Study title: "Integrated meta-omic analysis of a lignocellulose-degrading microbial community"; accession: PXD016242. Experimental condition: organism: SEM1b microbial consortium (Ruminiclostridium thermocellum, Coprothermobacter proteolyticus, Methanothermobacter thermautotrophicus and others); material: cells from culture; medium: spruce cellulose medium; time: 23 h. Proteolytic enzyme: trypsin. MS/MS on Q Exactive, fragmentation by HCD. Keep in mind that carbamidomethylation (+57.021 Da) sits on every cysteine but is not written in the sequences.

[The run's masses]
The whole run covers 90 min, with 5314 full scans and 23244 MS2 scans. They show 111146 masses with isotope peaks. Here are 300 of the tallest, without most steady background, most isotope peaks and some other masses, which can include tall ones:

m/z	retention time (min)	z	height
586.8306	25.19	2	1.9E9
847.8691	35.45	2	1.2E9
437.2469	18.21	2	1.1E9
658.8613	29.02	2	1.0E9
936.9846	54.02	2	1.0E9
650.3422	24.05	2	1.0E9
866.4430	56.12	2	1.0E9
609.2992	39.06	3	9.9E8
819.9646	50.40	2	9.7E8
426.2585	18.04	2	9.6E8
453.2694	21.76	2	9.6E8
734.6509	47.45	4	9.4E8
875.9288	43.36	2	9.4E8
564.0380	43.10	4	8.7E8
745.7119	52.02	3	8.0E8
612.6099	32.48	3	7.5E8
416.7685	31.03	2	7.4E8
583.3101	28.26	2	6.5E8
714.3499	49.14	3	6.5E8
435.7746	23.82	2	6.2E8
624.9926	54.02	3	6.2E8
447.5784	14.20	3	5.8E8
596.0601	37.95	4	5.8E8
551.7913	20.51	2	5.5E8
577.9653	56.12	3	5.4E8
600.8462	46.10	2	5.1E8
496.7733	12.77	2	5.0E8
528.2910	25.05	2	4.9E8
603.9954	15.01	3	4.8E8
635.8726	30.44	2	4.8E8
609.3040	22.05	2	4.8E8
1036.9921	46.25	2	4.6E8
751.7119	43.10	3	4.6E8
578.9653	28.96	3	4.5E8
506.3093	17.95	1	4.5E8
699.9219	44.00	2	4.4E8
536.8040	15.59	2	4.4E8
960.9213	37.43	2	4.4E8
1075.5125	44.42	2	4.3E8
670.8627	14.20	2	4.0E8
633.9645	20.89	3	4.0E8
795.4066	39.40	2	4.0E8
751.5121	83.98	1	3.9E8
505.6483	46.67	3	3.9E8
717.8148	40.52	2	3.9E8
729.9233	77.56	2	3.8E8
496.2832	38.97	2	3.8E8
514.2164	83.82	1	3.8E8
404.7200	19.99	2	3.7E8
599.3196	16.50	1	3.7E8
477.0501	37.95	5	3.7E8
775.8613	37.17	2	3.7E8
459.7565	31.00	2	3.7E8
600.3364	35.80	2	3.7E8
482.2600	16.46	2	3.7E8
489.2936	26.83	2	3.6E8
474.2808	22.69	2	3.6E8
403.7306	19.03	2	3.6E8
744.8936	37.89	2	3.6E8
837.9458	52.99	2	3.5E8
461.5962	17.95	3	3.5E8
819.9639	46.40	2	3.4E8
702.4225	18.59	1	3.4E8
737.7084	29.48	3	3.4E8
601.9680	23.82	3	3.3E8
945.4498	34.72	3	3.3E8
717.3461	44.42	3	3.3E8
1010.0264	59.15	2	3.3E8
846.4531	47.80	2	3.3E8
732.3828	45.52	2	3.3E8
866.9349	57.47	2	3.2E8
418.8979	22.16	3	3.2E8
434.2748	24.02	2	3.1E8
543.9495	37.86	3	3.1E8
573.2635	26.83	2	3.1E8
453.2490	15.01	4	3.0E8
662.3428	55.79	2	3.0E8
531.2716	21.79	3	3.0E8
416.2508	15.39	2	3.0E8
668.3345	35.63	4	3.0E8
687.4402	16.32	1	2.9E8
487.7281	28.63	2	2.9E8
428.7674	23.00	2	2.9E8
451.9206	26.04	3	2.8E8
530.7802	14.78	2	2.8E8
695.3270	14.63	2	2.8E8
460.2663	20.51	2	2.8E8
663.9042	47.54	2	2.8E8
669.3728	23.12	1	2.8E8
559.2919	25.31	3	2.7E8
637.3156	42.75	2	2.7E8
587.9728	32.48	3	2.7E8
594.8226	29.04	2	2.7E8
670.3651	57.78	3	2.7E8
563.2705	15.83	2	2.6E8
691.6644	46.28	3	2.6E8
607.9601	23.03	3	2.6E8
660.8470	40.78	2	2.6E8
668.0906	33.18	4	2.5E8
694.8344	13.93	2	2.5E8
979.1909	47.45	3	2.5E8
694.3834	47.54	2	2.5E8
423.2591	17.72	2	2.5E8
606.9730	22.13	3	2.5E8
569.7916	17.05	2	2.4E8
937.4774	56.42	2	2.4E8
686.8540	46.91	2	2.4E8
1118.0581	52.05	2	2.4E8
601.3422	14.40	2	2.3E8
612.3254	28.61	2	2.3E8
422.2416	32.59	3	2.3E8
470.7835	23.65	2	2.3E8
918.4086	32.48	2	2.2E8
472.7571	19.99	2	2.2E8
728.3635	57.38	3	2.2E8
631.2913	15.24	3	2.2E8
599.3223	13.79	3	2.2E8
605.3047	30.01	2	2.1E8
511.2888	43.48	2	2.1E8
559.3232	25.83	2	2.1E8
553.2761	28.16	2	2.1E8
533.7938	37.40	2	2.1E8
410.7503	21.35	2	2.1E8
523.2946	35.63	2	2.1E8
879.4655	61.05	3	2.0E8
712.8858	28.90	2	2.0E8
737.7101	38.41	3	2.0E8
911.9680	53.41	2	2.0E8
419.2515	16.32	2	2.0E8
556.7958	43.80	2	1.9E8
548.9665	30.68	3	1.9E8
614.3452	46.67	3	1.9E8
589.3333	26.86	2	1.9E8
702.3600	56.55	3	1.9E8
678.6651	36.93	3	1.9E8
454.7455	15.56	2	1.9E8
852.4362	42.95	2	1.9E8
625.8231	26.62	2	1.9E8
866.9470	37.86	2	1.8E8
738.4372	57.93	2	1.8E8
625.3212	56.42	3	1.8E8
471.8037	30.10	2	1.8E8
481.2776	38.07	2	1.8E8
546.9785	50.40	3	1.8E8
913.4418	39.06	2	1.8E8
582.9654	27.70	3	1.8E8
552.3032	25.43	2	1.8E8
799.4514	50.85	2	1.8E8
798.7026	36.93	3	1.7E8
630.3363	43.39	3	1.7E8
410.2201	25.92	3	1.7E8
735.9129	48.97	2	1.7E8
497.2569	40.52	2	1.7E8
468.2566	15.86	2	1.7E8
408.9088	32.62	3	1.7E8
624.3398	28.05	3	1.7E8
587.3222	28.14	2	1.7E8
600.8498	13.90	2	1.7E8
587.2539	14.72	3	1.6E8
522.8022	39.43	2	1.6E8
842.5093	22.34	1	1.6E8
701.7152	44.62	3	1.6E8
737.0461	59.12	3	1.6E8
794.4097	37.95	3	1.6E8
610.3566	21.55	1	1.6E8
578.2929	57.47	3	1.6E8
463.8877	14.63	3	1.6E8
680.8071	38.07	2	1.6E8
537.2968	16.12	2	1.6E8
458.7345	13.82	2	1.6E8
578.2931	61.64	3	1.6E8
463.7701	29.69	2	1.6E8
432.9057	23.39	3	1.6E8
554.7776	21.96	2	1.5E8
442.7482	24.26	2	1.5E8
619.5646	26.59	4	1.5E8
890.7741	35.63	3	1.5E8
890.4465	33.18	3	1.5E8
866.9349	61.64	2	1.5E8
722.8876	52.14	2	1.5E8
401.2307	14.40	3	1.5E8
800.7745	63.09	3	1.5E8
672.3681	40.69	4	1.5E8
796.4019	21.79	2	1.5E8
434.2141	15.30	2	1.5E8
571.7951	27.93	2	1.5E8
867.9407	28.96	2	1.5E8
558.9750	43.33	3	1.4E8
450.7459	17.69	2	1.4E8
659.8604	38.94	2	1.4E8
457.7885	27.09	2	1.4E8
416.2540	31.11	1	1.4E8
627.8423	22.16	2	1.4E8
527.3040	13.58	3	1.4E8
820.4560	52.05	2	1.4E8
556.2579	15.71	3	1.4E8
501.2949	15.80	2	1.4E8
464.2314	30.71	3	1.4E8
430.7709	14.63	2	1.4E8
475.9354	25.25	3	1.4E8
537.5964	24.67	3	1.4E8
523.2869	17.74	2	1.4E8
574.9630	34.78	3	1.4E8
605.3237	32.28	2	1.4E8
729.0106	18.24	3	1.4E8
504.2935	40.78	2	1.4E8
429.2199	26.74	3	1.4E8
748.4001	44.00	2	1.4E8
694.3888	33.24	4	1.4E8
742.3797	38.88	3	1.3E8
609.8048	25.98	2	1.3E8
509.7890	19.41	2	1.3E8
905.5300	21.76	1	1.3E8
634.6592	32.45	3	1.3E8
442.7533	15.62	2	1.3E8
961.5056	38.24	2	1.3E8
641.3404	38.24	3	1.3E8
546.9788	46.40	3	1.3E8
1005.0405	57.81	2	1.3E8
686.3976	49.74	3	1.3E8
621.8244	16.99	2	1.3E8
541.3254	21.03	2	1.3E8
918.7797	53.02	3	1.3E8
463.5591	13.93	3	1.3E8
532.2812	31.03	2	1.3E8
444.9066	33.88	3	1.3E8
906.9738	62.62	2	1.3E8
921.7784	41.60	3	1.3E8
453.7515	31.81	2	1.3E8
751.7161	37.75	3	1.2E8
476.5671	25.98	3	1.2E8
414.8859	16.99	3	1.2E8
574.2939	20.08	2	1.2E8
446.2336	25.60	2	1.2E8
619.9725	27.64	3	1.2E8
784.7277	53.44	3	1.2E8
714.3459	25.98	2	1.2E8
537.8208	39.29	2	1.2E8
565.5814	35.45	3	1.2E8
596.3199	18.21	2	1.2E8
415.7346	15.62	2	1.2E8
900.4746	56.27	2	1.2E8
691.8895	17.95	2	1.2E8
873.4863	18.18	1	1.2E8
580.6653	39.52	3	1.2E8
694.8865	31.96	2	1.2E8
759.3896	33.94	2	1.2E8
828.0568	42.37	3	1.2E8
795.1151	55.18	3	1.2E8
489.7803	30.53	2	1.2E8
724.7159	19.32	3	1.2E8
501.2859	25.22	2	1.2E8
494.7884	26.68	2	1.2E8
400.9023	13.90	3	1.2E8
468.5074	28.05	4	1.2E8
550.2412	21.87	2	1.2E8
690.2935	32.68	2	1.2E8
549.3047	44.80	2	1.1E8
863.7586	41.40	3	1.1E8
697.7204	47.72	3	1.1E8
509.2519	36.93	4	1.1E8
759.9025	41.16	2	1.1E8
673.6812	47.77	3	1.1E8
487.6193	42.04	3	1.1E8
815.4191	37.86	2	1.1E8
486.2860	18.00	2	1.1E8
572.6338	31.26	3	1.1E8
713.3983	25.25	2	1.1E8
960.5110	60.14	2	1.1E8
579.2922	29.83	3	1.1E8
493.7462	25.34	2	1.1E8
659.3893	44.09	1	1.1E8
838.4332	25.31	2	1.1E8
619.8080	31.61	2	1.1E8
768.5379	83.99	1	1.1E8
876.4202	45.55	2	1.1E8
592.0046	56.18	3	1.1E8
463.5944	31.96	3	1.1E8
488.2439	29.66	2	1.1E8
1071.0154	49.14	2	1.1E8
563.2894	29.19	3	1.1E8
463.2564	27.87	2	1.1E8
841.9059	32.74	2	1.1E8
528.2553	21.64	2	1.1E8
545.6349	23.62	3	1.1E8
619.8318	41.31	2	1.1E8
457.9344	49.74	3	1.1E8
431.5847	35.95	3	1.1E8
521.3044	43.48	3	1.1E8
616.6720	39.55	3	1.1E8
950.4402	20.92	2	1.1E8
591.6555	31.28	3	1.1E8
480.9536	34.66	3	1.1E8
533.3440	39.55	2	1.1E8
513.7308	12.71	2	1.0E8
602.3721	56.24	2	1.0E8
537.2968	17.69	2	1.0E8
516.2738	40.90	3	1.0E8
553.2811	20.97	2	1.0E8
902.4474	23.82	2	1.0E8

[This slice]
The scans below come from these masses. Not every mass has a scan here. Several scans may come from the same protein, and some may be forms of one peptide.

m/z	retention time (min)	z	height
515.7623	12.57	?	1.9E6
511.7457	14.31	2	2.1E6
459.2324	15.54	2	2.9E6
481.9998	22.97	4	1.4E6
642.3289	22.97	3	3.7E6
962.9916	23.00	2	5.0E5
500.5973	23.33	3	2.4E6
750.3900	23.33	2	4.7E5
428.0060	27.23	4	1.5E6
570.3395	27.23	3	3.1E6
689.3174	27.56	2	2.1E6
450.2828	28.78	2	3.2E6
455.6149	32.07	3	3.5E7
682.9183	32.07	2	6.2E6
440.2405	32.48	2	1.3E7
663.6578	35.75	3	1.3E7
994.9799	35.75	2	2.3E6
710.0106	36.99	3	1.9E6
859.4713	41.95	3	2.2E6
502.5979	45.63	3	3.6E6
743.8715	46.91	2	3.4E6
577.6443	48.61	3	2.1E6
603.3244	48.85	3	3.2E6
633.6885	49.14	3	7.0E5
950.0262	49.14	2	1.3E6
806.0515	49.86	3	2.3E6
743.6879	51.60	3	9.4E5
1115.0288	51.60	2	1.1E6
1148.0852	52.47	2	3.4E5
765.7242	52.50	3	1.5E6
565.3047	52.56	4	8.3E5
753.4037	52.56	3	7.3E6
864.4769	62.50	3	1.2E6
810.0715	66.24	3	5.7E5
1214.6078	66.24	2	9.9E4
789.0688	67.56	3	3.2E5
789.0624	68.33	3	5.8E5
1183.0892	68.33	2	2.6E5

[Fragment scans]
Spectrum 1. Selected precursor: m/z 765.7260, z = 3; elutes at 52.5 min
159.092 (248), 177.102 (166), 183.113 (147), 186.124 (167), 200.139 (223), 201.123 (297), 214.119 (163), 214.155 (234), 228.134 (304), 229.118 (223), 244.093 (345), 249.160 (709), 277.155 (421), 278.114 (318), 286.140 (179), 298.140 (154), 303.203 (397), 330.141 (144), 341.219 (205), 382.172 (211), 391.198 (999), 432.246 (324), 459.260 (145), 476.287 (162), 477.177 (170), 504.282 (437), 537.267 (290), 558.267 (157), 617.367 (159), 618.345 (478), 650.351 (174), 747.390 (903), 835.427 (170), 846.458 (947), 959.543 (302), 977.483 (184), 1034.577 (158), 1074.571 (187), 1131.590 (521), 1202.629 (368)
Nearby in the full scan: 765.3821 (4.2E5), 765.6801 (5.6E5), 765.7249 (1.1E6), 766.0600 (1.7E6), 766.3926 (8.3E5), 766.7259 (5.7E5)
Best hit: IYNLLSNQM[+15.9949]AGDIVESVEGVK
Confidence: 0.99
Fragment matches: 391.198 b3, 846.458 y8, 747.390 y7, 249.160 a2, 1131.590 y11, 618.345 y6, 504.282 b4, 277.155 b2, 303.203 y3, 1202.629 y12, 244.093 AGD internal, 432.246 y4, 278.114 YN internal, 228.134 NL internal, 959.543 y9, 201.123 LS internal, 200.139 NL-CO internal, 229.118 DI internal, 341.219 NLL internal, 1074.571 y10, 286.140 GDI internal, 477.177 SNQM[+15.9949] internal, 476.287 a4, 617.367 b5, 183.113 LS-H2O internal, 330.141 SNQ internal

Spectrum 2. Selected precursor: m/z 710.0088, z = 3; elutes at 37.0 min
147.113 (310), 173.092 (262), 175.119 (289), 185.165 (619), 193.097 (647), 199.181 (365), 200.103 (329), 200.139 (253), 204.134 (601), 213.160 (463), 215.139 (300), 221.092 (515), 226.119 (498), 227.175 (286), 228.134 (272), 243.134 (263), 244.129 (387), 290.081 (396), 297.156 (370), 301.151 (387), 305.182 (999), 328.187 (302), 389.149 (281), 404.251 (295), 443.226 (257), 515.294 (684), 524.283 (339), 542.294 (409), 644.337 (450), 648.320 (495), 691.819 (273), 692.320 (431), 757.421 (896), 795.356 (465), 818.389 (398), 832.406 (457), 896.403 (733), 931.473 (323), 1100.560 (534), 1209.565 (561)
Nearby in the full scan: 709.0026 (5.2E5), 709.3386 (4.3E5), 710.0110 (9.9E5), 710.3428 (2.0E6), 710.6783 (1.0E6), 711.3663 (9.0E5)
Best hit: AATAQVILEDGYTM[+15.9949]DEVTGK
Confidence: 0.99
Fragment matches: 305.182 y3, 896.403 y8, 204.134 y2, 226.119 b3-H2O, 648.320 y6, 795.356 y7, 832.406 y8-CH4SO, 542.294 b6, 244.129 b3, 301.151 TAQ internal, 297.156 b4-H2O, 524.283 b6-H2O, 147.113 y1, 404.251 y4, 443.226 b5

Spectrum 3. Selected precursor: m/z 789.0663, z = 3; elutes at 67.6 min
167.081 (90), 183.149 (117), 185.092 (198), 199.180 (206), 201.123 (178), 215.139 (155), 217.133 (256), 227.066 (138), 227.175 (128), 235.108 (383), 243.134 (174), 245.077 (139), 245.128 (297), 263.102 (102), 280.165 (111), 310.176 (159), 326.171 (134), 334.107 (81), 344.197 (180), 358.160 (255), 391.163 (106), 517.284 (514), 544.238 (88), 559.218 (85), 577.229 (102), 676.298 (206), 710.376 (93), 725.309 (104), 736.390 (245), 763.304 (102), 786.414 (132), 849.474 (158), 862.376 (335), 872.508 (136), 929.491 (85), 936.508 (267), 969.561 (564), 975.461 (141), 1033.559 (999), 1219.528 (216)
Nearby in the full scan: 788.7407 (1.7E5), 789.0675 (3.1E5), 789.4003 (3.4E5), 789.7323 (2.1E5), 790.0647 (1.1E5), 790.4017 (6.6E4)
Best hit: VSGVM[+15.9949]DAWLEDIPSITEM[+15.9949]LVK
Confidence: 0.90
Fragment matches: 1033.559 y9, 969.561 y9-CH4SO, 517.284 y9++, 862.376 b8, 936.508 y8, 358.160 LED internal, 736.390 y6, 1219.528 b11, 676.298 b7, 849.474 y7, 975.461 b9, 872.508 y8-CH4SO, 326.171 DIP internal, 391.163 SGVM[+15.9949] internal, 544.238 WLED internal, 334.107 M[+15.9949]DA internal

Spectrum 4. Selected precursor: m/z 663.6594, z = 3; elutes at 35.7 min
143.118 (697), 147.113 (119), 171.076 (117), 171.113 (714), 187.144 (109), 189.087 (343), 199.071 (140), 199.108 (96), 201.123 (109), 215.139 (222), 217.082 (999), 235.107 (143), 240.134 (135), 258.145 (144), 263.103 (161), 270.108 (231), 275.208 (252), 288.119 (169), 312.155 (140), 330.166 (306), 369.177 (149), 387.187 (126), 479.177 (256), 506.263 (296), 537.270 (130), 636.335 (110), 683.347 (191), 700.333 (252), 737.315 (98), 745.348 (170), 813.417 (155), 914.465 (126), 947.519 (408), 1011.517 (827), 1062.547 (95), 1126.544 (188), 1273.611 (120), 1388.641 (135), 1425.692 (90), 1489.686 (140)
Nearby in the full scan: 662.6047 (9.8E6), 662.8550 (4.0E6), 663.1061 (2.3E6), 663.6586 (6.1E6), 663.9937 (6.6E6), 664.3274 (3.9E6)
Best hit: VASEITDFDPTLYM[+15.9949]DKK
Confidence: 0.99
Fragment matches: 217.082 SE internal, 1011.517 y8, 171.113 b2, 143.118 a2, 947.519 y8-CH4SO, 189.087 SE-CO internal, 330.166 SEI internal, 506.263 y8++, 479.177 TDFD internal, 275.208 y2, 700.333 y5, 270.108 ASE-H2O internal, 215.139 IT internal, 1126.544 y9, 745.348 y12++, 288.119 ASE internal, 263.103 DF internal, 813.417 y6, 369.177 b4-H2O, 258.145 b3, 235.107 DF-CO internal, 199.071 SE-H2O internal, 1489.686 y12, 312.155 SEI-H2O internal, 240.134 b3-H2O, 1388.641 y11, 537.270 y4, 387.187 b4, 914.465 y7, 1273.611 y10, 147.113 y1, 636.335 y5-CH4SO, 187.144 IT-CO internal, 737.315 PTLYM[+15.9949]D internal, 199.108 PT internal, 1062.547 y9-CH4SO, 1425.692 y12-CH4SO

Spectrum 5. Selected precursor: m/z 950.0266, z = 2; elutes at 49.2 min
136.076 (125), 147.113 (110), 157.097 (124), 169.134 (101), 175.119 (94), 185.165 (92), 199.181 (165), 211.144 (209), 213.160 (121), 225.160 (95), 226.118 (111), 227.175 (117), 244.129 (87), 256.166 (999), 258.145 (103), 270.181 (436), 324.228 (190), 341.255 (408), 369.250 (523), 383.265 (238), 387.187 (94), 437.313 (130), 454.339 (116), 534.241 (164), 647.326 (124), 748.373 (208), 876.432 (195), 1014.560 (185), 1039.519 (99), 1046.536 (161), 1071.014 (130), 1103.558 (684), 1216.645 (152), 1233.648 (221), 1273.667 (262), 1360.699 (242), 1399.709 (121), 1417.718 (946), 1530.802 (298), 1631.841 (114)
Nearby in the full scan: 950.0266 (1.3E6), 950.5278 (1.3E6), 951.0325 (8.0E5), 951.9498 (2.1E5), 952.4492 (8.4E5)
Best hit: VGVIIGSGIGGIQTLEEQ[+0.9840]K
Confidence: 0.98
Fragment matches: 256.166 b3, 1417.718 y14, 1103.558 y10, 369.250 b4, 270.181 GVI internal, 341.255 a4, 1530.802 y15, 1273.667 y12, 1360.699 y13, 383.265 GVII internal, 748.373 y6, 876.432 y7, 199.181 II-CO internal, 534.241 y4, 1046.536 y9, 1216.645 y11, 647.326 y5, 157.097 b2, 213.160 VI internal, 1399.709 y14-H2O, 227.175 II internal, 147.113 y1, 258.145 y2-H2O, 387.187 y3-H2O, 185.165 VI-CO internal

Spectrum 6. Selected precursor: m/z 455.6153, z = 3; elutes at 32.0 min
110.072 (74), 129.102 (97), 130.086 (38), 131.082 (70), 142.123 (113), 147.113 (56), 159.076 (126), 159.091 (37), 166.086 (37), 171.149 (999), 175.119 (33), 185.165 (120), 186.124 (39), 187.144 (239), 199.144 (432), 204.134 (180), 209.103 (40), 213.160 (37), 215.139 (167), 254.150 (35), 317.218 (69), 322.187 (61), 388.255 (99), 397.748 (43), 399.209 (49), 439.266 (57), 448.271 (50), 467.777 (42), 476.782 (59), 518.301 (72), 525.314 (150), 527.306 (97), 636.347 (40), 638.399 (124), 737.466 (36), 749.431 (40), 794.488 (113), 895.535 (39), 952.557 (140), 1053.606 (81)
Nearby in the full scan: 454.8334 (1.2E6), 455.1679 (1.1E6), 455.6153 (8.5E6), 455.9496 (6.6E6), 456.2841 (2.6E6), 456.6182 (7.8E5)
Best hit: VVITGTGVIHALGK
Confidence: 0.99
Fragment matches: 171.149 a2, 199.144 b2, 187.144 IT-CO internal, 204.134 y2, 215.139 IT internal, 525.314 y5, 952.557 y10, 159.076 TG internal, 638.399 y6, 185.165 VI-CO internal, 794.488 y8, 388.255 y4, 527.306 y11++, 129.102 y1-H2O, 1053.606 y11, 110.072 imm. H, 518.301 y11-H2O++, 131.082 TG-CO internal, 317.218 y3, 322.187 IHA internal, 476.782 y10++, 439.266 y9-H2O++, 147.113 y1, 448.271 y9++, 397.748 y8++, 467.777 y10-H2O++, 209.103 HA internal, 895.535 y9, 186.124 y2-H2O, 130.086 y1-NH3, 213.160 VI internal, 737.466 y7

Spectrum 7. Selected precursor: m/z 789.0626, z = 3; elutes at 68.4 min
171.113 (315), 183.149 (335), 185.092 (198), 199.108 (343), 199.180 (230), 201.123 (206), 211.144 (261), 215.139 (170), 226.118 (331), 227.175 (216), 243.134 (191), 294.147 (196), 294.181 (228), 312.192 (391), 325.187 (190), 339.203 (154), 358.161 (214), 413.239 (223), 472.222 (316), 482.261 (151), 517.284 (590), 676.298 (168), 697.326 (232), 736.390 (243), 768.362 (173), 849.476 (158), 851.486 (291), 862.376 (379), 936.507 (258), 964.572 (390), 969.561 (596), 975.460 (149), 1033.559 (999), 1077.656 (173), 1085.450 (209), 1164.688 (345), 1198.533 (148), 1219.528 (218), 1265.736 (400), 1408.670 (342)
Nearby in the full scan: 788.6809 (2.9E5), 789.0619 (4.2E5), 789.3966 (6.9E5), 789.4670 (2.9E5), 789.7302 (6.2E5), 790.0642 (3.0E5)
Same precursor as scan 3. Shared peaks include scan 3's b8, b9, b11, y6, y7, y8, y9 and y9++.
Best hit: VSGVM[+15.9949]DAWLEDIPSITEM[+15.9949]LVK
Confidence: 0.90
Fragment matches: 1033.559 y9, 969.561 y9-CH4SO, 517.284 y9++, 862.376 b8, 226.118 b3-H2O, 472.222 b5-H2O, 936.507 y8, 736.390 y6, 1219.528 b11, 358.161 LED internal, 325.187 b4-H2O, 676.298 b7, 849.476 y7, 975.460 b9

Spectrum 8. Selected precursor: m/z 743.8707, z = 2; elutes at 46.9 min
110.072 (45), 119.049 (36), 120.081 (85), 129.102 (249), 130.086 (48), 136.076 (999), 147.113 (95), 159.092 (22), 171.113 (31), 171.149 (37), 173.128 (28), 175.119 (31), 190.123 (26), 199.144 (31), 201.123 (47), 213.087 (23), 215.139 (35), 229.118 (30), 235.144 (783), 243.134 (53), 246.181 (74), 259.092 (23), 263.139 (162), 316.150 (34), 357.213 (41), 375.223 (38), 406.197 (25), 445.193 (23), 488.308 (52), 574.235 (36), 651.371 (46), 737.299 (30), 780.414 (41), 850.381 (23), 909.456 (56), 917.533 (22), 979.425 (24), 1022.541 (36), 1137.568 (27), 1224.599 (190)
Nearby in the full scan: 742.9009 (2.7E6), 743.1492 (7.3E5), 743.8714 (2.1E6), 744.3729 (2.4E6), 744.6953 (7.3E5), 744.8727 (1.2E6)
Best hit: YVSDLEEYLEVK
Confidence: 0.99
Fragment matches: 136.076 imm. Y, 235.144 a2, 129.102 y1-H2O, 1224.599 y10, 263.139 b2, 147.113 y1, 246.181 y2, 909.456 y7, 243.134 LE internal, 488.308 y4, 130.086 y1-NH3, 201.123 DL-CO internal, 651.371 y5, 357.213 y3-H2O, 780.414 y6, 375.223 y3, 1022.541 y8, 215.139 LE-CO internal, 316.150 SDL internal, 229.118 DL internal, 1137.568 y9, 406.197 EYL internal, 259.092 EE internal, 445.193 SDLE internal

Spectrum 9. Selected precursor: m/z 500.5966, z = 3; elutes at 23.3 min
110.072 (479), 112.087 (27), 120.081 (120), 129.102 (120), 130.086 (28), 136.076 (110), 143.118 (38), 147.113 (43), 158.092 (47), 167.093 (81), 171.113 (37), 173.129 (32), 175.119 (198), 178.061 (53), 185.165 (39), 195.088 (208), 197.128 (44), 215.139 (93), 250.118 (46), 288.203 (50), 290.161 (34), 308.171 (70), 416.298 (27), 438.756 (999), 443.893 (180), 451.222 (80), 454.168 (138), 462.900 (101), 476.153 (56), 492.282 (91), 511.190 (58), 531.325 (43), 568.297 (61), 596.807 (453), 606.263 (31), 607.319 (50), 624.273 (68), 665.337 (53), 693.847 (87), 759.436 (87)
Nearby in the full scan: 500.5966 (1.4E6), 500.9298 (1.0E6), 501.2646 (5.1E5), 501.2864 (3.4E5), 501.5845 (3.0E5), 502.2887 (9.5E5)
Best hit: IGHGSGDLRDVFAR
Confidence: 0.99
Fragment matches: 438.756 y7++, 110.072 imm. H, 596.807 y11++, 195.088 GH internal, 175.119 y1, 443.893 y12+++, 120.081 imm. F, 462.900 y13+++, 693.847 y13++, 167.093 GH-CO internal, 308.171 b3, 624.273 b7, 568.297 y10++, 665.337 y12++, 607.319 y5, 158.092 y1-NH3, 143.118 a2, 171.113 b2, 290.161 b3-H2O, 606.263 b7-H2O, 112.087 imm. R-NH3

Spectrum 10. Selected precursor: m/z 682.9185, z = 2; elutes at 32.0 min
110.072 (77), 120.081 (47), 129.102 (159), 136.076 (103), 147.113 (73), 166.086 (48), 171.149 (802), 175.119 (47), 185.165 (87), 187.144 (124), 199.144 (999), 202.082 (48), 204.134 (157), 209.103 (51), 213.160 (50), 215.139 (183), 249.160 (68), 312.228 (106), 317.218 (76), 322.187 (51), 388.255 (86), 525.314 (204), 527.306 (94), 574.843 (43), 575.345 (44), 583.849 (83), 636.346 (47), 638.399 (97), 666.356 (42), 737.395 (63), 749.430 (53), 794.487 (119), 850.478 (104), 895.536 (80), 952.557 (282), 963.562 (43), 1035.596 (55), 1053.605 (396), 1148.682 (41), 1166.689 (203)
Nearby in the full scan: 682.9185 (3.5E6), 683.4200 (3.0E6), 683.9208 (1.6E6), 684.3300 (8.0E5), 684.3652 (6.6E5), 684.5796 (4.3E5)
The same neutral mass as scan 6, in a different charge state and at about the same time. Recurring here: that scan's y4, y5, y6, y8, y9, y10, y11 and y11++.
Best hit: VVITGTGVIHALGK
Confidence: 0.99
Fragment matches: 199.144 b2, 171.149 a2, 1053.605 y11, 952.557 y10, 525.314 y5, 1166.689 y12, 215.139 IT internal, 129.102 y1-H2O, 204.134 y2, 187.144 IT-CO internal, 794.487 y8, 312.228 b3, 638.399 y6, 527.306 y11++, 185.165 VI-CO internal, 388.255 y4, 583.849 y12++, 895.536 y9, 110.072 imm. H, 317.218 y3, 147.113 y1, 1035.596 y11-H2O, 209.103 HA internal, 322.187 IHA internal, 213.160 VI internal, 575.345 y12-H2O++ M+1, 574.843 y12-H2O++, 1148.682 y12-H2O

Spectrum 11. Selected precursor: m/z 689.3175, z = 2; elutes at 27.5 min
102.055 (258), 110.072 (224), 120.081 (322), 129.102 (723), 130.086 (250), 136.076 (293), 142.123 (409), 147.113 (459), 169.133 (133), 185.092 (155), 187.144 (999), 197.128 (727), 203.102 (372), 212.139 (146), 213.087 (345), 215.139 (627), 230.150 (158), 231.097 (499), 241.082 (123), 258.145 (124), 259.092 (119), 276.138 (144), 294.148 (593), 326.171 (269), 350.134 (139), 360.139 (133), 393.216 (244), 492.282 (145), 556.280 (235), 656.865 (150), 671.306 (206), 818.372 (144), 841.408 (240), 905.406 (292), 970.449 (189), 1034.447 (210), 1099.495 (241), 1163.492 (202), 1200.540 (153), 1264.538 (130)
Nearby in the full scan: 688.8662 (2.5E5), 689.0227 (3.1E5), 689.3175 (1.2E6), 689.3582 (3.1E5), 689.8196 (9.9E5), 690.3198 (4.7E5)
Best hit: ITEESFDYVM[+15.9949]K
Confidence: 0.99
Fragment matches: 187.144 a2, 197.128 b2-H2O, 129.102 y1-H2O, 215.139 b2, 294.148 y2, 231.097 TE internal, 147.113 y1, 203.102 TE-CO internal, 213.087 TE-H2O internal, 120.081 imm. F, 136.076 imm. Y, 905.406 y7, 326.171 b3-H2O, 102.055 imm. E, 130.086 y1-NH3, 393.216 y3, 1099.495 y9-CH4SO, 841.408 y7-CH4SO, 556.280 y4, 1034.447 y8, 671.306 y5, 1163.492 y9, 970.449 y8-CH4SO, 230.150 y2-CH4SO, 1200.540 y10-CH4SO, 492.282 y4-CH4SO, 276.138 y2-H2O, 818.372 y6, 350.134 SFD internal, 360.139 TEE internal, 1264.538 y10, 241.082 EE-H2O internal, 259.092 EE internal

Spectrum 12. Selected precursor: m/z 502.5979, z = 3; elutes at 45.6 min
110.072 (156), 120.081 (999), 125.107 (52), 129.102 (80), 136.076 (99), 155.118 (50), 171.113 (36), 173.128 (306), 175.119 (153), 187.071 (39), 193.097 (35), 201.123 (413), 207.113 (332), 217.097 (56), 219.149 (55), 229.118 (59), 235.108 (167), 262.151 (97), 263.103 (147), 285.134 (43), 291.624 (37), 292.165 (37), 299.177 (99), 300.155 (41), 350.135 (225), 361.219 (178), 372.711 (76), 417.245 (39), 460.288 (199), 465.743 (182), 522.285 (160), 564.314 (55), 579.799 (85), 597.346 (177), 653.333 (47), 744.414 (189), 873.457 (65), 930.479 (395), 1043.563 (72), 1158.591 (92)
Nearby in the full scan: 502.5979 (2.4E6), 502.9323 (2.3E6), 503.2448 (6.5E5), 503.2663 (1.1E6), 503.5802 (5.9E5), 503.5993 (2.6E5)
Best hit: LSFDIGEFHVVSR
Confidence: 0.99
Fragment matches: 120.081 imm. F, 201.123 b2, 930.479 y8, 207.113 SF-CO internal, 173.128 a2, 350.135 SFD internal, 460.288 y4, 744.414 y6, 465.743 y8++, 361.219 y3, 597.346 y5, 235.108 SF internal, 522.285 y9++, 110.072 imm. H, 175.119 y1, 263.103 FD internal, 299.177 y5++, 262.151 y2, 1158.591 y10, 579.799 y10++, 372.711 y6++, 1043.563 y9, 873.457 y7, 229.118 DI internal, 217.097 SF-H2O internal, 653.333 y11++, 285.134 FH internal, 300.155 IGE internal, 187.071 GE internal, 171.113 IG internal

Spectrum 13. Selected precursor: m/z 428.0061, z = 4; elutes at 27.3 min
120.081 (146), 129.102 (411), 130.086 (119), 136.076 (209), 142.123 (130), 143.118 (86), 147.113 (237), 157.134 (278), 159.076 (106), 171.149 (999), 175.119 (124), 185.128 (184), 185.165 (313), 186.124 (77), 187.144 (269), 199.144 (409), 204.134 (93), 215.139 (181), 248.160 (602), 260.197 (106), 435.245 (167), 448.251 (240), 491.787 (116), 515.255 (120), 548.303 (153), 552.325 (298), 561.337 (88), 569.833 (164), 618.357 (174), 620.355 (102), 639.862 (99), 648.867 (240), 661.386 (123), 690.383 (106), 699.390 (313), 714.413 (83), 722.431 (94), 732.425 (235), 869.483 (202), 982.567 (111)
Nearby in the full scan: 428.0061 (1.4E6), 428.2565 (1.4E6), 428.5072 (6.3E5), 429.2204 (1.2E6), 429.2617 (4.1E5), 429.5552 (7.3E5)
Against scan 6, this peptide measures about 344.17 Da heavier. Recurring here: scan 6's b2 and y1. Moved by the same mass: that scan's y2 to 548.303 (y5 here), y3 to 661.386 (y6 here), y4 to 732.425 (y7 here), y5 to 869.483 (y8 here), y6 to 982.567 (y9 here).
Best hit: VVITGTGVIHALGKDTK
Confidence: 0.99
Fragment matches: 171.149 a2, 248.160 y2, 129.102 y1-H2O, 199.144 b2, 699.390 y14++, 157.134 AL-CO internal, 187.144 IT-CO internal, 648.867 y13++, 147.113 y1, 732.425 y7, 869.483 y8, 185.128 AL internal, 215.139 IT internal, 435.245 y8++, 569.833 y11++, 548.303 y5, 661.386 y6, 130.086 y1-NH3, 491.787 y9++, 982.567 y9, 159.076 TG internal, 690.383 y14-H2O++, 620.355 y12++, 639.862 y13-H2O++, 714.413 y7-H2O, 186.124 GK internal

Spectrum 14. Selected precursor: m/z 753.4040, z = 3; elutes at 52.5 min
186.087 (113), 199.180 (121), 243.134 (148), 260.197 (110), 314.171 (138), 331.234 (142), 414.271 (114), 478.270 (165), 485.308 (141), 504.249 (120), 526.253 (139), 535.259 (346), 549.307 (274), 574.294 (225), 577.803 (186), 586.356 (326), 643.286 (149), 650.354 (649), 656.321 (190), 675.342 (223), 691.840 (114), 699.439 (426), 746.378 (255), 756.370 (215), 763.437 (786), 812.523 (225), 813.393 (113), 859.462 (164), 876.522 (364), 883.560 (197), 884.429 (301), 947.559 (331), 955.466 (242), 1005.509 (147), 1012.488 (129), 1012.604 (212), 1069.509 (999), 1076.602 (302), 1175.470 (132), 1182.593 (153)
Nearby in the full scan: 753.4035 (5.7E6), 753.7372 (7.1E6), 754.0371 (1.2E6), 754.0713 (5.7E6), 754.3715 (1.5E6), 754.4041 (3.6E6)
Best hit: SM[+15.9949]TGHLLGAAGGIEAIITAM[+15.9949]ALK
Confidence: 0.99
Fragment matches: 1069.509 b12, 763.437 y7, 650.354 y6, 699.439 y7-CH4SO, 876.522 y8, 535.259 b12++, 947.559 y9, 586.356 y6-CH4SO, 1076.602 y10, 884.429 b9, 549.307 y5, 955.466 b10, 812.523 y8-CH4SO, 756.370 b7, 1012.604 y10-CH4SO, 883.560 y9-CH4SO, 656.321 b14++, 478.270 y4, 1182.593 b13, 643.286 b6, 243.134 IE internal, 1005.509 b12-CH4SO, 331.234 y3, 485.308 y5-CH4SO, 526.253 b12-H2O++, 314.171 IEA internal, 1012.488 b11, 691.840 b15++, 414.271 y4-CH4SO, 813.393 b8, 186.087 AGG internal, 260.197 y2

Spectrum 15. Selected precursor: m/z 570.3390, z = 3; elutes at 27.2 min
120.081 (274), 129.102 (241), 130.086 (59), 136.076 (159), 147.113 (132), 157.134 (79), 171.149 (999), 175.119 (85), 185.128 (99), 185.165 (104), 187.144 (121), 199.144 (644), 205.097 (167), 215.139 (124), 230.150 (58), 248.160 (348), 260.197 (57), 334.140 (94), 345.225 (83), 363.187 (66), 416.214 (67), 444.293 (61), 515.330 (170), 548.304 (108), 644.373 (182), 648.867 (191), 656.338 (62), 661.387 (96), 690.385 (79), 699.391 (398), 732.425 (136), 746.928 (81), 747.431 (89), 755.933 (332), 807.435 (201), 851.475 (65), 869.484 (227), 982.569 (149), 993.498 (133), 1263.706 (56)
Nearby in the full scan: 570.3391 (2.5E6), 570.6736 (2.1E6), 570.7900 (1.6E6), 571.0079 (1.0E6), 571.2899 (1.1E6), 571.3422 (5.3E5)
The same neutral mass as scan 13, at another charge and at about the same time. The peaks in common include scan 13's y2, y5, y6, y7, y8, y9, y13++ and y14++.
Best hit: VVITGTGVIHALGKDTK
Confidence: 0.99
Fragment matches: 171.149 a2, 199.144 b2, 699.391 y14++, 248.160 y2, 755.933 y15++, 129.102 y1-H2O, 869.484 y8, 648.867 y13++, 982.569 y9, 732.425 y7, 147.113 y1, 215.139 IT internal, 187.144 IT-CO internal, 548.304 y5, 185.128 AL internal, 661.387 y6, 747.431 y15-H2O++ M+1, 746.928 y15-H2O++, 157.134 AL-CO internal, 690.385 y14-H2O++, 363.187 y3, 851.475 y8-H2O, 130.086 y1-NH3, 230.150 y2-H2O
Looks chimeric with: FGEYEAVAVR (2+, m/z 570.79): 175.119 y1, 205.097 b2, 334.140 b3, 345.225 y3, 444.293 y4, 515.330 y5, 644.373 y6, 807.435 y7, 993.498 y9

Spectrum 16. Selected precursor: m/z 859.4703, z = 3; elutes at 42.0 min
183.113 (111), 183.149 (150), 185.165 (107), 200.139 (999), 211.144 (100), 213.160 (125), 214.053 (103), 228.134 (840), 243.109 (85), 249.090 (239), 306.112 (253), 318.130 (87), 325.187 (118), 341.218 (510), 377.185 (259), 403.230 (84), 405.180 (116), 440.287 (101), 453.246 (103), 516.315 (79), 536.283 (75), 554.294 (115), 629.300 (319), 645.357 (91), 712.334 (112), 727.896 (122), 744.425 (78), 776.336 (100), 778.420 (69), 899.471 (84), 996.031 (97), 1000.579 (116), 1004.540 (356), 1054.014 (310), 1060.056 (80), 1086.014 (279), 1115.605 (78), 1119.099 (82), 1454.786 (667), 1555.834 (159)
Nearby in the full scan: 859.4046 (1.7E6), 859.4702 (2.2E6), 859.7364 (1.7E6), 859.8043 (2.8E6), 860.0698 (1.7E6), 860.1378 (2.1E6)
Best hit: NIIVEPLNQTPIEDQKVEIVER
Confidence: 0.99
Fragment matches: 200.139 a2, 228.134 b2, 1454.786 y12, 341.218 b3, 1004.540 y17++, 1555.834 y13, 183.149 PL-CO internal, 213.160 IV internal, 727.896 y12++, 325.187 PLN internal, 1000.579 y8, 554.294 PLNQT internal, 185.165 IV-CO internal, 453.246 PLNQ internal, 440.287 b4, 211.144 PL internal, 996.031 y17-NH3++, 645.357 y5, 243.109 NQ internal, 899.471 y15++, 403.230 y3, 1060.056 y18-H2O++, 516.315 y4, 1115.605 y9, 744.425 y6, 778.420 y13++

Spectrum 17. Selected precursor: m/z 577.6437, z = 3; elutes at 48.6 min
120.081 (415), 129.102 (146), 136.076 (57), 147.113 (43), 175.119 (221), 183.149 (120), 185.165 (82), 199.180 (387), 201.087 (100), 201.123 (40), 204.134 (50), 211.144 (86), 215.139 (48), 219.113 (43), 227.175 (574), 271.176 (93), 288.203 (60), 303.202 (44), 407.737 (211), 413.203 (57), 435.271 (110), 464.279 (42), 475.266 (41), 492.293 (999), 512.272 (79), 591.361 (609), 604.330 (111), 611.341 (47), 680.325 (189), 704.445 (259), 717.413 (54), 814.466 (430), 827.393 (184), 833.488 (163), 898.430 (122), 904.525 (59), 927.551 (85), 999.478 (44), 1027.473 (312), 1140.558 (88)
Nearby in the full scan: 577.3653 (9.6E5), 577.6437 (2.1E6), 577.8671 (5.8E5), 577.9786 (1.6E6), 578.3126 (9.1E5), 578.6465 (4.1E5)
Best hit: KYTTGEFAELVGFIR
Confidence: 0.99
Fragment matches: 492.293 y4, 591.361 y5, 120.081 imm. F, 1027.473 b9, 704.445 y6, 175.119 y1, 680.325 b6, 827.393 b7, 833.488 y7, 898.430 b8, 435.271 y3, 201.087 AE internal, 271.176 y2-NH3, 1140.558 b10, 288.203 y2, 904.525 y8, 136.076 imm. Y, 999.478 a9, 219.113 FA internal, 475.266 y4-NH3

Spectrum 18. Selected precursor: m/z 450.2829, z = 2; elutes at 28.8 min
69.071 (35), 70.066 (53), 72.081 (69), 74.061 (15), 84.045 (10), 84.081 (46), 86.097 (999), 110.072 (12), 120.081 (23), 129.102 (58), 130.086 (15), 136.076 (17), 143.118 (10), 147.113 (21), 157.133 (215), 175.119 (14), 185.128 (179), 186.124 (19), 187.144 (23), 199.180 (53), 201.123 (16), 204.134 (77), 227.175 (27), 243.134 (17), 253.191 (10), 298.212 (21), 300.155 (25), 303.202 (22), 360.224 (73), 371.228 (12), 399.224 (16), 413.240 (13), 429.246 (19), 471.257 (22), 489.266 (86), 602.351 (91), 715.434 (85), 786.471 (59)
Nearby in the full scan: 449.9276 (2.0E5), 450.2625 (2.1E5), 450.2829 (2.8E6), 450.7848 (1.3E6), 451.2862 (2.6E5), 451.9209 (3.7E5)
Best hit: IAIIEGVGK
Confidence: 0.99
Fragment matches: 86.097 imm. L/I, 157.133 a2, 185.128 b2, 602.351 y6, 489.266 y5, 715.434 y7, 204.134 y2, 360.224 y4, 72.081 imm. V, 786.471 y8, 129.102 y1-H2O, 199.180 II-CO internal, 84.081 imm. K-NH3, 227.175 II internal, 300.155 IEG internal, 471.257 y5-H2O, 303.202 y3, 147.113 y1, 298.212 b3, 186.124 y2-H2O, 243.134 IE internal, 399.224 IEGV internal, 130.086 y1-NH3, 413.240 IIEG internal, 84.045 imm. E-H2O

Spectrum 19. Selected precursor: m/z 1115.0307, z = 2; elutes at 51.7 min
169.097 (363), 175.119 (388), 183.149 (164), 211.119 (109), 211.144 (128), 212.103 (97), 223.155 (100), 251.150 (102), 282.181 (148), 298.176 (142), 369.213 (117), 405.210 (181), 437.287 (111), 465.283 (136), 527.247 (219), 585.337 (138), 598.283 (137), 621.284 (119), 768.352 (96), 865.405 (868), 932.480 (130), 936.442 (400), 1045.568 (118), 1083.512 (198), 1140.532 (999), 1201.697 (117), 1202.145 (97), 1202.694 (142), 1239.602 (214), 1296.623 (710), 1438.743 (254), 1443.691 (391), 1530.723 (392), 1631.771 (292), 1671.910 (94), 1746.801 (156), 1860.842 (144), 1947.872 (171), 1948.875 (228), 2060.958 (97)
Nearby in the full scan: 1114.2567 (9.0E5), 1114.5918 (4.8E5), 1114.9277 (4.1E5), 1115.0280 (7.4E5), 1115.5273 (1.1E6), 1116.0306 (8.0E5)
Best hit: APLSNDTSFGVGFAPFSETER
Confidence: 0.99
Fragment matches: 1140.532 y10, 865.405 y7, 1296.623 y12, 936.442 y8, 1530.723 y14, 1443.691 y13, 175.119 y1, 169.097 b2, 1631.771 y15, 1948.875 y18 M+1, 527.247 PLSND internal, 1239.602 y11, 1083.512 y9, 405.210 y3, 1947.872 y18, 183.149 PL-CO internal, 1746.801 y16, 282.181 b3, 1860.842 y17, 298.176 PLS internal, 598.283 b6, 211.144 PL internal, 621.284 y5, 369.213 b4, 2060.958 y19, 768.352 y6

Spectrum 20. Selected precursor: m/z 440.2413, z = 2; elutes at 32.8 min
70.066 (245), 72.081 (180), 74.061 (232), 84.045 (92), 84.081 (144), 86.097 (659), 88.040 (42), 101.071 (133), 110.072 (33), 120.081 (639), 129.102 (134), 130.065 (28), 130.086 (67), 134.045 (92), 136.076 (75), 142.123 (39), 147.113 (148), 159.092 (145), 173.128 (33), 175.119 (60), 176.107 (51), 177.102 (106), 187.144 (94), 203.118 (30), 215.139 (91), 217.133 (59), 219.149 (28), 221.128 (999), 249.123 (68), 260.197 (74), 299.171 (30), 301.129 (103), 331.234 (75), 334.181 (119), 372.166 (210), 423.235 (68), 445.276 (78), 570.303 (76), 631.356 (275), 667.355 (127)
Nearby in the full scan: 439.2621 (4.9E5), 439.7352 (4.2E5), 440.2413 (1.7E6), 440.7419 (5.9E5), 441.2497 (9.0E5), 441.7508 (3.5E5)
Best hit: TFWNAIK
Confidence: 0.99
Fragment matches: 221.128 a2, 86.097 imm. L/I, 120.081 imm. F, 631.356 y5, 74.061 a1, 372.166 WNA internal, 147.113 y1, 159.092 imm. W, 84.081 imm. K-NH3, 129.102 y1-H2O, 301.129 WN internal, 445.276 y4, 331.234 y3, 260.197 y2, 249.123 b2, 130.086 y1-NH3, 299.171 NAI internal

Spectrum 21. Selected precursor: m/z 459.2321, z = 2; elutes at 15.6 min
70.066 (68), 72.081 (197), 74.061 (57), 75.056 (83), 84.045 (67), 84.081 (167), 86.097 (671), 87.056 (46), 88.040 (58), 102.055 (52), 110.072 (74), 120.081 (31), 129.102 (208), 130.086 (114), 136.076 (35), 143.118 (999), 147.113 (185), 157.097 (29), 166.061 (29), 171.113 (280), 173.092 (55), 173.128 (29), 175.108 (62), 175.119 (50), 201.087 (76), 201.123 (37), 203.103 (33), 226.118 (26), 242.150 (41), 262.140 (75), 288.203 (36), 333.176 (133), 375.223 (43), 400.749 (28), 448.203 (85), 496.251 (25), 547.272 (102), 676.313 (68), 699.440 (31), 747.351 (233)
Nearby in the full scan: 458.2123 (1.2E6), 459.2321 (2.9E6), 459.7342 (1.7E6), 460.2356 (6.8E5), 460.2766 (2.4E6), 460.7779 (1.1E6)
Best hit: GIAEVDGEK
Confidence: 0.99
Fragment matches: 143.118 a2, 86.097 imm. L/I, 171.113 b2, 747.351 y7, 129.102 y1-H2O, 72.081 imm. V, 147.113 y1, 84.081 imm. K-NH3, 333.176 y3, 130.086 y1-NH3, 547.272 y5, 448.203 y4, 201.087 AE internal, 676.313 y6, 84.045 imm. E-H2O, 88.040 imm. D, 173.092 AE-CO internal, 102.055 imm. E, 242.150 b3

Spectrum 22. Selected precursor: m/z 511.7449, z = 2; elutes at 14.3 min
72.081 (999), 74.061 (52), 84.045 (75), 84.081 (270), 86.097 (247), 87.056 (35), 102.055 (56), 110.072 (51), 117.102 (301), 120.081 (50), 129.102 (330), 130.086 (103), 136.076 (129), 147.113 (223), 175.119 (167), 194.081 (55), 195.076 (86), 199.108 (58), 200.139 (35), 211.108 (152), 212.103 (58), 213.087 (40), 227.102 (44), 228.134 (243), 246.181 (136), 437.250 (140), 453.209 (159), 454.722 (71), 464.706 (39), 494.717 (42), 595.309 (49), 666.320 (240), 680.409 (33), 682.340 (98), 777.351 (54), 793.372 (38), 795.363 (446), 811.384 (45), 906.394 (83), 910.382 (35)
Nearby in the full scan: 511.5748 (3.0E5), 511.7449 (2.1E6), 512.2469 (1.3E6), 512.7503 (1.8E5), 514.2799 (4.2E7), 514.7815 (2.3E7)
Best hit: VQEGGDYVR
Confidence: 0.90
Fragment matches: 72.081 imm. V, 795.363 y7, 228.134 b2, 666.320 y6, 175.119 y1, 453.209 b5-H2O, 211.108 b2-NH3, 437.250 y3, 136.076 imm. Y, 906.394 y8-NH3, 84.045 imm. E-H2O, 102.055 imm. E, 777.351 y7-H2O, 200.139 a2

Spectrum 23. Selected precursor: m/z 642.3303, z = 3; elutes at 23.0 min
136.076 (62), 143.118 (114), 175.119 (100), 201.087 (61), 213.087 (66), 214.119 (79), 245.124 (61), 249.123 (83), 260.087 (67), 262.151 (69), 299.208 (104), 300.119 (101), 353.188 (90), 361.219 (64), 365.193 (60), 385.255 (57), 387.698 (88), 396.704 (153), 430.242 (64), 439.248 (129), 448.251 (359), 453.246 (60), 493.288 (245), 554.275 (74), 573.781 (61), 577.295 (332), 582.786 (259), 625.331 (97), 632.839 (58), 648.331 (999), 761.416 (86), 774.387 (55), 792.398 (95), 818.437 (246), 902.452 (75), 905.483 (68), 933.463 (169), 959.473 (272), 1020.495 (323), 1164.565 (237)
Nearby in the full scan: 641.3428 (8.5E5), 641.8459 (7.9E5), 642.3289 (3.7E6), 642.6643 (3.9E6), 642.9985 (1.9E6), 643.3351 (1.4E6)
Best hit: KGIGHPDSISDGIAESVSR
Confidence: 0.99
Fragment matches: 648.331 y6, 448.251 y4, 577.295 y5, 1020.495 y10, 582.786 b12++, 818.437 y8, 493.288 b5, 1164.565 b12, 933.463 y9, 396.704 b8++, 299.208 b3, 300.119 PDS internal, 175.119 y1, 792.398 b8, 353.188 b7++, 387.698 b8-H2O++, 761.416 y7, 554.275 b11++, 262.151 y2, 905.483 b9, 260.087 SDG internal, 213.087 PD internal, 361.219 y3, 430.242 y4-H2O, 245.124 y2-NH3, 201.087 AE internal, 573.781 b12-H2O++, 365.193 GIGH internal, 453.246 b9++, 774.387 b8-H2O

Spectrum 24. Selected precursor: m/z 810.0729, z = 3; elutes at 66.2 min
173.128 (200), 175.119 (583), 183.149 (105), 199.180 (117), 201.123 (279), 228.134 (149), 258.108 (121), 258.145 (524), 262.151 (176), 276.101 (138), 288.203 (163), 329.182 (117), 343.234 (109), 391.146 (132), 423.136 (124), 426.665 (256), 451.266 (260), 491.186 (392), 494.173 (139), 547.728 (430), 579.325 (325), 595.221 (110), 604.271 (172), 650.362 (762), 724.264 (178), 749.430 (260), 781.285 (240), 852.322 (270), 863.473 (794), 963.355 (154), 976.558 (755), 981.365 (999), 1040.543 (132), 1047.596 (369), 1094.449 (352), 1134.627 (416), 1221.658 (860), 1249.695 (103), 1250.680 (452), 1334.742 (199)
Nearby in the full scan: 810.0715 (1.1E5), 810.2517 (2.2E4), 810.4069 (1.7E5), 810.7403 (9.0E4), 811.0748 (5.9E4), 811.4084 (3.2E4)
Best hit: M[+15.9949]QM[+15.9949]ATEGAELLSSALNVAQYLR
Confidence: 0.99
Fragment matches: 981.365 b9, 1221.658 y11, 863.473 y7, 650.362 y5, 976.558 y8, 175.119 y1, 1134.627 y10, 1047.596 y9, 1094.449 b10, 579.325 y4, 201.123 LS internal, 852.322 b8, 451.266 y3, 749.430 y6, 781.285 b7, 173.128 LS-CO internal, 1334.742 y12, 724.264 b6, 288.203 y2, 963.355 b9-H2O, 228.134 LN internal, 494.173 b4, 276.101 b2, 423.136 b3, 258.108 EGA internal, 595.221 b5

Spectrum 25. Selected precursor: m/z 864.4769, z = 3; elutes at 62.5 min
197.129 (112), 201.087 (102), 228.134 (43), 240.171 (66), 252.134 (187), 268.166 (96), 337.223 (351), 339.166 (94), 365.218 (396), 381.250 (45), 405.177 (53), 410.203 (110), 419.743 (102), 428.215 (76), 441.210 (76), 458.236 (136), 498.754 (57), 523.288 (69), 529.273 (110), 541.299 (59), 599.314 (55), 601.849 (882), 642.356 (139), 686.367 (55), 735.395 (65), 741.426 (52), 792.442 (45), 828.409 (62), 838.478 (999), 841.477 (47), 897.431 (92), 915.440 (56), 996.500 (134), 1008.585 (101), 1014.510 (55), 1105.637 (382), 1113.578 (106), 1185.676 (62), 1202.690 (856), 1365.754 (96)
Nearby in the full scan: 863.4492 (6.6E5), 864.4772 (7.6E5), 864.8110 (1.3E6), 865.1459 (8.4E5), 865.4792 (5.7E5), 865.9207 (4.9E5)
Best hit: EAVGAISAESVVLYPPGIPVIAPGER
Confidence: 0.99
Fragment matches: 838.478 y8, 601.849 y12++, 1202.690 y12, 365.218 PPGI internal, 1105.637 y11, 252.134 PPG internal, 642.356 y6, 458.236 y4, 996.500 b11-H2O, 197.129 PV internal, 410.203 b5-H2O, 529.273 y5, 1113.578 b12, 201.087 b2, 419.743 y8++, 1008.585 y10, 268.166 PGI internal, 1365.754 y13, 339.166 b4-H2O, 897.431 b10-H2O, 428.215 b5, 441.210 y4-NH3, 523.288 b6-H2O, 828.409 b9, 541.299 b6, 915.440 b10, 1014.510 b11, 741.426 y7, 381.250 PVIA internal, 228.134 AVG internal

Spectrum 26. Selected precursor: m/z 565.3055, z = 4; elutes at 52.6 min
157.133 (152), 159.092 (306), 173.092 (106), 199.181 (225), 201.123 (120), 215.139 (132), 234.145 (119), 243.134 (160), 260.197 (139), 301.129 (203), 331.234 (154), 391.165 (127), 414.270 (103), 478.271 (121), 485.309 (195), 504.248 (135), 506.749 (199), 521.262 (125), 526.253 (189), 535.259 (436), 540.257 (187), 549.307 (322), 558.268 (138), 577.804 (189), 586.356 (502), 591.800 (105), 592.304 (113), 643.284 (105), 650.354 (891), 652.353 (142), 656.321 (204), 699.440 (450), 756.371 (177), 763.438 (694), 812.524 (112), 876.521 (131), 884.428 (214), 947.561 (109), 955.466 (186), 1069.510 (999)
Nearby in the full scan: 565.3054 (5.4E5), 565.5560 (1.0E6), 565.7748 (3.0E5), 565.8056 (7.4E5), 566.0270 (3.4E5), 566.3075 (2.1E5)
Same neutral mass as scan 14, at another charge and at about the same time. Recurring here: scan 14's y2, y3, y4, y5, y6, y7, y8 and y9.
Best hit: SM[+15.9949]TGHLLGAAGGIEAIITAM[+15.9949]ALK
Confidence: 0.99
Fragment matches: 1069.510 b12, 650.354 y6, 763.438 y7, 586.356 y6-CH4SO, 699.440 y7-CH4SO, 535.259 b12++, 549.307 y5, 884.428 b9, 656.321 b14++, 506.749 b11++, 485.309 y5-CH4SO, 526.253 b12-H2O++, 955.466 b10, 756.371 b7, 243.134 IE internal, 331.234 y3, 260.197 y2, 215.139 IT internal, 876.521 y8, 391.165 TAM[+15.9949]A internal, 478.271 y4, 592.304 b13++ M+1, 812.524 y8-CH4SO, 947.561 y9, 173.092 TA internal, 591.800 b13++, 643.284 b6, 414.270 y4-CH4SO

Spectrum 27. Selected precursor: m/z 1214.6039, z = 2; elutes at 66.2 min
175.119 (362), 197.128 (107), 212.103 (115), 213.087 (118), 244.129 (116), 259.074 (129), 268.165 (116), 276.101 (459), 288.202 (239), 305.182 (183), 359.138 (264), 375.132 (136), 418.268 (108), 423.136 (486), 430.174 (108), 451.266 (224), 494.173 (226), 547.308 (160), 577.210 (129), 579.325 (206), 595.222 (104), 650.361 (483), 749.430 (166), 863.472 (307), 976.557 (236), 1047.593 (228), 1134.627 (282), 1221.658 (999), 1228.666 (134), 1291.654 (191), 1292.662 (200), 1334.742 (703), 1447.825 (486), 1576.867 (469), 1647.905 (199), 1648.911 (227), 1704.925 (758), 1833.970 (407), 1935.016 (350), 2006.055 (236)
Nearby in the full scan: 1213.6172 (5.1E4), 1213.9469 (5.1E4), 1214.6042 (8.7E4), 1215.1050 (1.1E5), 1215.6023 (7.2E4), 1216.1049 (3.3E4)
Same neutral mass as scan 24, in a different charge state and at about the same time. The peaks in common include that scan's y5, y6, y7, y8, y9, y10, y11 and y12.
Best hit: M[+15.9949]QM[+15.9949]ATEGAELLSSALNVAQYLR
Confidence: 0.99
Fragment matches: 1221.658 y11, 1704.925 y16, 1334.742 y12, 1447.825 y13, 423.136 b3, 650.361 y5, 1576.867 y14, 276.101 b2, 1833.970 y17, 175.119 y1, 1935.016 y18, 863.472 y7, 1134.627 y10, 359.138 b3-CH4SO, 288.202 y2, 2006.055 y19, 976.557 y8, 1047.593 y9, 1648.911 y15 M+1, 494.173 b4, 451.266 y3, 579.325 y4, 1647.905 y15, 749.430 y6, 259.074 b2-NH3, 577.210 b5-H2O, 212.103 b2-CH4SO, 430.174 b4-CH4SO, 595.222 b5

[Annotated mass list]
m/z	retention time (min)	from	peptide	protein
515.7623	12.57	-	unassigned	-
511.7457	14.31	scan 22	VQEGGDYVR	murA
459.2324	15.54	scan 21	GIAEVDGEK	mat
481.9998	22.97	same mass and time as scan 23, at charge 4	KGIGHPDSISDGIAESVSR	mat
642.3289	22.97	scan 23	KGIGHPDSISDGIAESVSR	mat
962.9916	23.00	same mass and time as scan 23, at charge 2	KGIGHPDSISDGIAESVSR	mat
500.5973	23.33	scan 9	IGHGSGDLRDVFAR	mat
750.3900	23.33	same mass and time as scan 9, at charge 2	IGHGSGDLRDVFAR	mat
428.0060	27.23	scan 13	VVITGTGVIHALGKDTK	fabF
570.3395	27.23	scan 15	VVITGTGVIHALGKDTK	fabF
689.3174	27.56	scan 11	ITEESFDYVM[+15.9949]K	Arginine decarboxylase (B5Y8A8)
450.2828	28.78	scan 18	IAIIEGVGK	murA
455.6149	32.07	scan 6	VVITGTGVIHALGK	fabF
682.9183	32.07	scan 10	VVITGTGVIHALGK	fabF
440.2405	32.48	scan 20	TFWNAIK	fabF
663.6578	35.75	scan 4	VASEITDFDPTLYM[+15.9949]DKK	fabF
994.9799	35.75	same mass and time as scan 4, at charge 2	VASEITDFDPTLYM[+15.9949]DKK	fabF
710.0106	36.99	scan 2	AATAQVILEDGYTM[+15.9949]DEVTGK	mat
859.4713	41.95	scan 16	NIIVEPLNQTPIEDQKVEIVER	mat
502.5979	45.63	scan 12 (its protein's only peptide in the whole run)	LSFDIGEFHVVSR	EF-hand domain-containing protein (A3DF36) (rests on one peptide)
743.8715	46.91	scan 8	YVSDLEEYLEVK	mat
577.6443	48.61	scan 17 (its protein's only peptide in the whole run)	KYTTGEFAELVGFIR	miaB (rests on one peptide)
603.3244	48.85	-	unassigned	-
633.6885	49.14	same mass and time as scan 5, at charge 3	VGVIIGSGIGGIQTLEEQ[+0.9840]K	fabF
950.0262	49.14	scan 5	VGVIIGSGIGGIQTLEEQ[+0.9840]K	fabF
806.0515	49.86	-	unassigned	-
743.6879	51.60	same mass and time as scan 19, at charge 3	APLSNDTSFGVGFAPFSETER	mat
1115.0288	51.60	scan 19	APLSNDTSFGVGFAPFSETER	mat
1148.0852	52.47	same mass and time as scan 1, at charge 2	IYNLLSNQM[+15.9949]AGDIVESVEGVK	mat
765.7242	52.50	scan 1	IYNLLSNQM[+15.9949]AGDIVESVEGVK	mat
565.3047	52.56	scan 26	SM[+15.9949]TGHLLGAAGGIEAIITAM[+15.9949]ALK	fabF
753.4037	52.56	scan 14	SM[+15.9949]TGHLLGAAGGIEAIITAM[+15.9949]ALK	fabF
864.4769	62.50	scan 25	EAVGAISAESVVLYPPGIPVIAPGER	Arginine decarboxylase (B5Y8A8)
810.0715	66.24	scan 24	M[+15.9949]QM[+15.9949]ATEGAELLSSALNVAQYLR	Arginine decarboxylase (B5Y8A8)
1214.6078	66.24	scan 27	M[+15.9949]QM[+15.9949]ATEGAELLSSALNVAQYLR	Arginine decarboxylase (B5Y8A8)
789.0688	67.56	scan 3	VSGVM[+15.9949]DAWLEDIPSITEM[+15.9949]LVK	mat
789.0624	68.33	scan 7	VSGVM[+15.9949]DAWLEDIPSITEM[+15.9949]LVK	mat
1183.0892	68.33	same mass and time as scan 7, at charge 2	VSGVM[+15.9949]DAWLEDIPSITEM[+15.9949]LVK	mat

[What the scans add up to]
- Scans 1, 2, 3, 7, 8, 9, 16, 19, 21 and 23: 9 peptides of S-adenosylmethionine synthase (mat, O27429, Methanothermobacter thermautotrophicus). These scans cover residues 3-43, 92-100, 134-147, 151-171, 219-230, 316-336 and 355-395 of its 401 residues.
- Scans 4, 5, 6, 10, 13, 14, 15, 20 and 26: 6 peptides of 3-oxoacyl-[acyl-carrier-protein] synthase 2 (fabF, L7VRH8, Thermoclostridium stercorarium). These scans cover residues 5-28, 49-65, 100-118 and 335-357 of its 411 residues.
- Scans 11, 24, 25 and 27: 3 peptides of Arginine decarboxylase (COPRO5265_0657, B5Y8A8, Coprothermobacter proteolyticus). These scans cover residues 274-295 and 426-462 of its 485 residues.
- Scans 18 and 22: 2 peptides of UDP-N-acetylglucosamine 1-carboxyvinyltransferase (murA, A3DHV1, Acetivibrio thermocellus). These scans cover residues 275-283 and 352-360 of its 417 residues.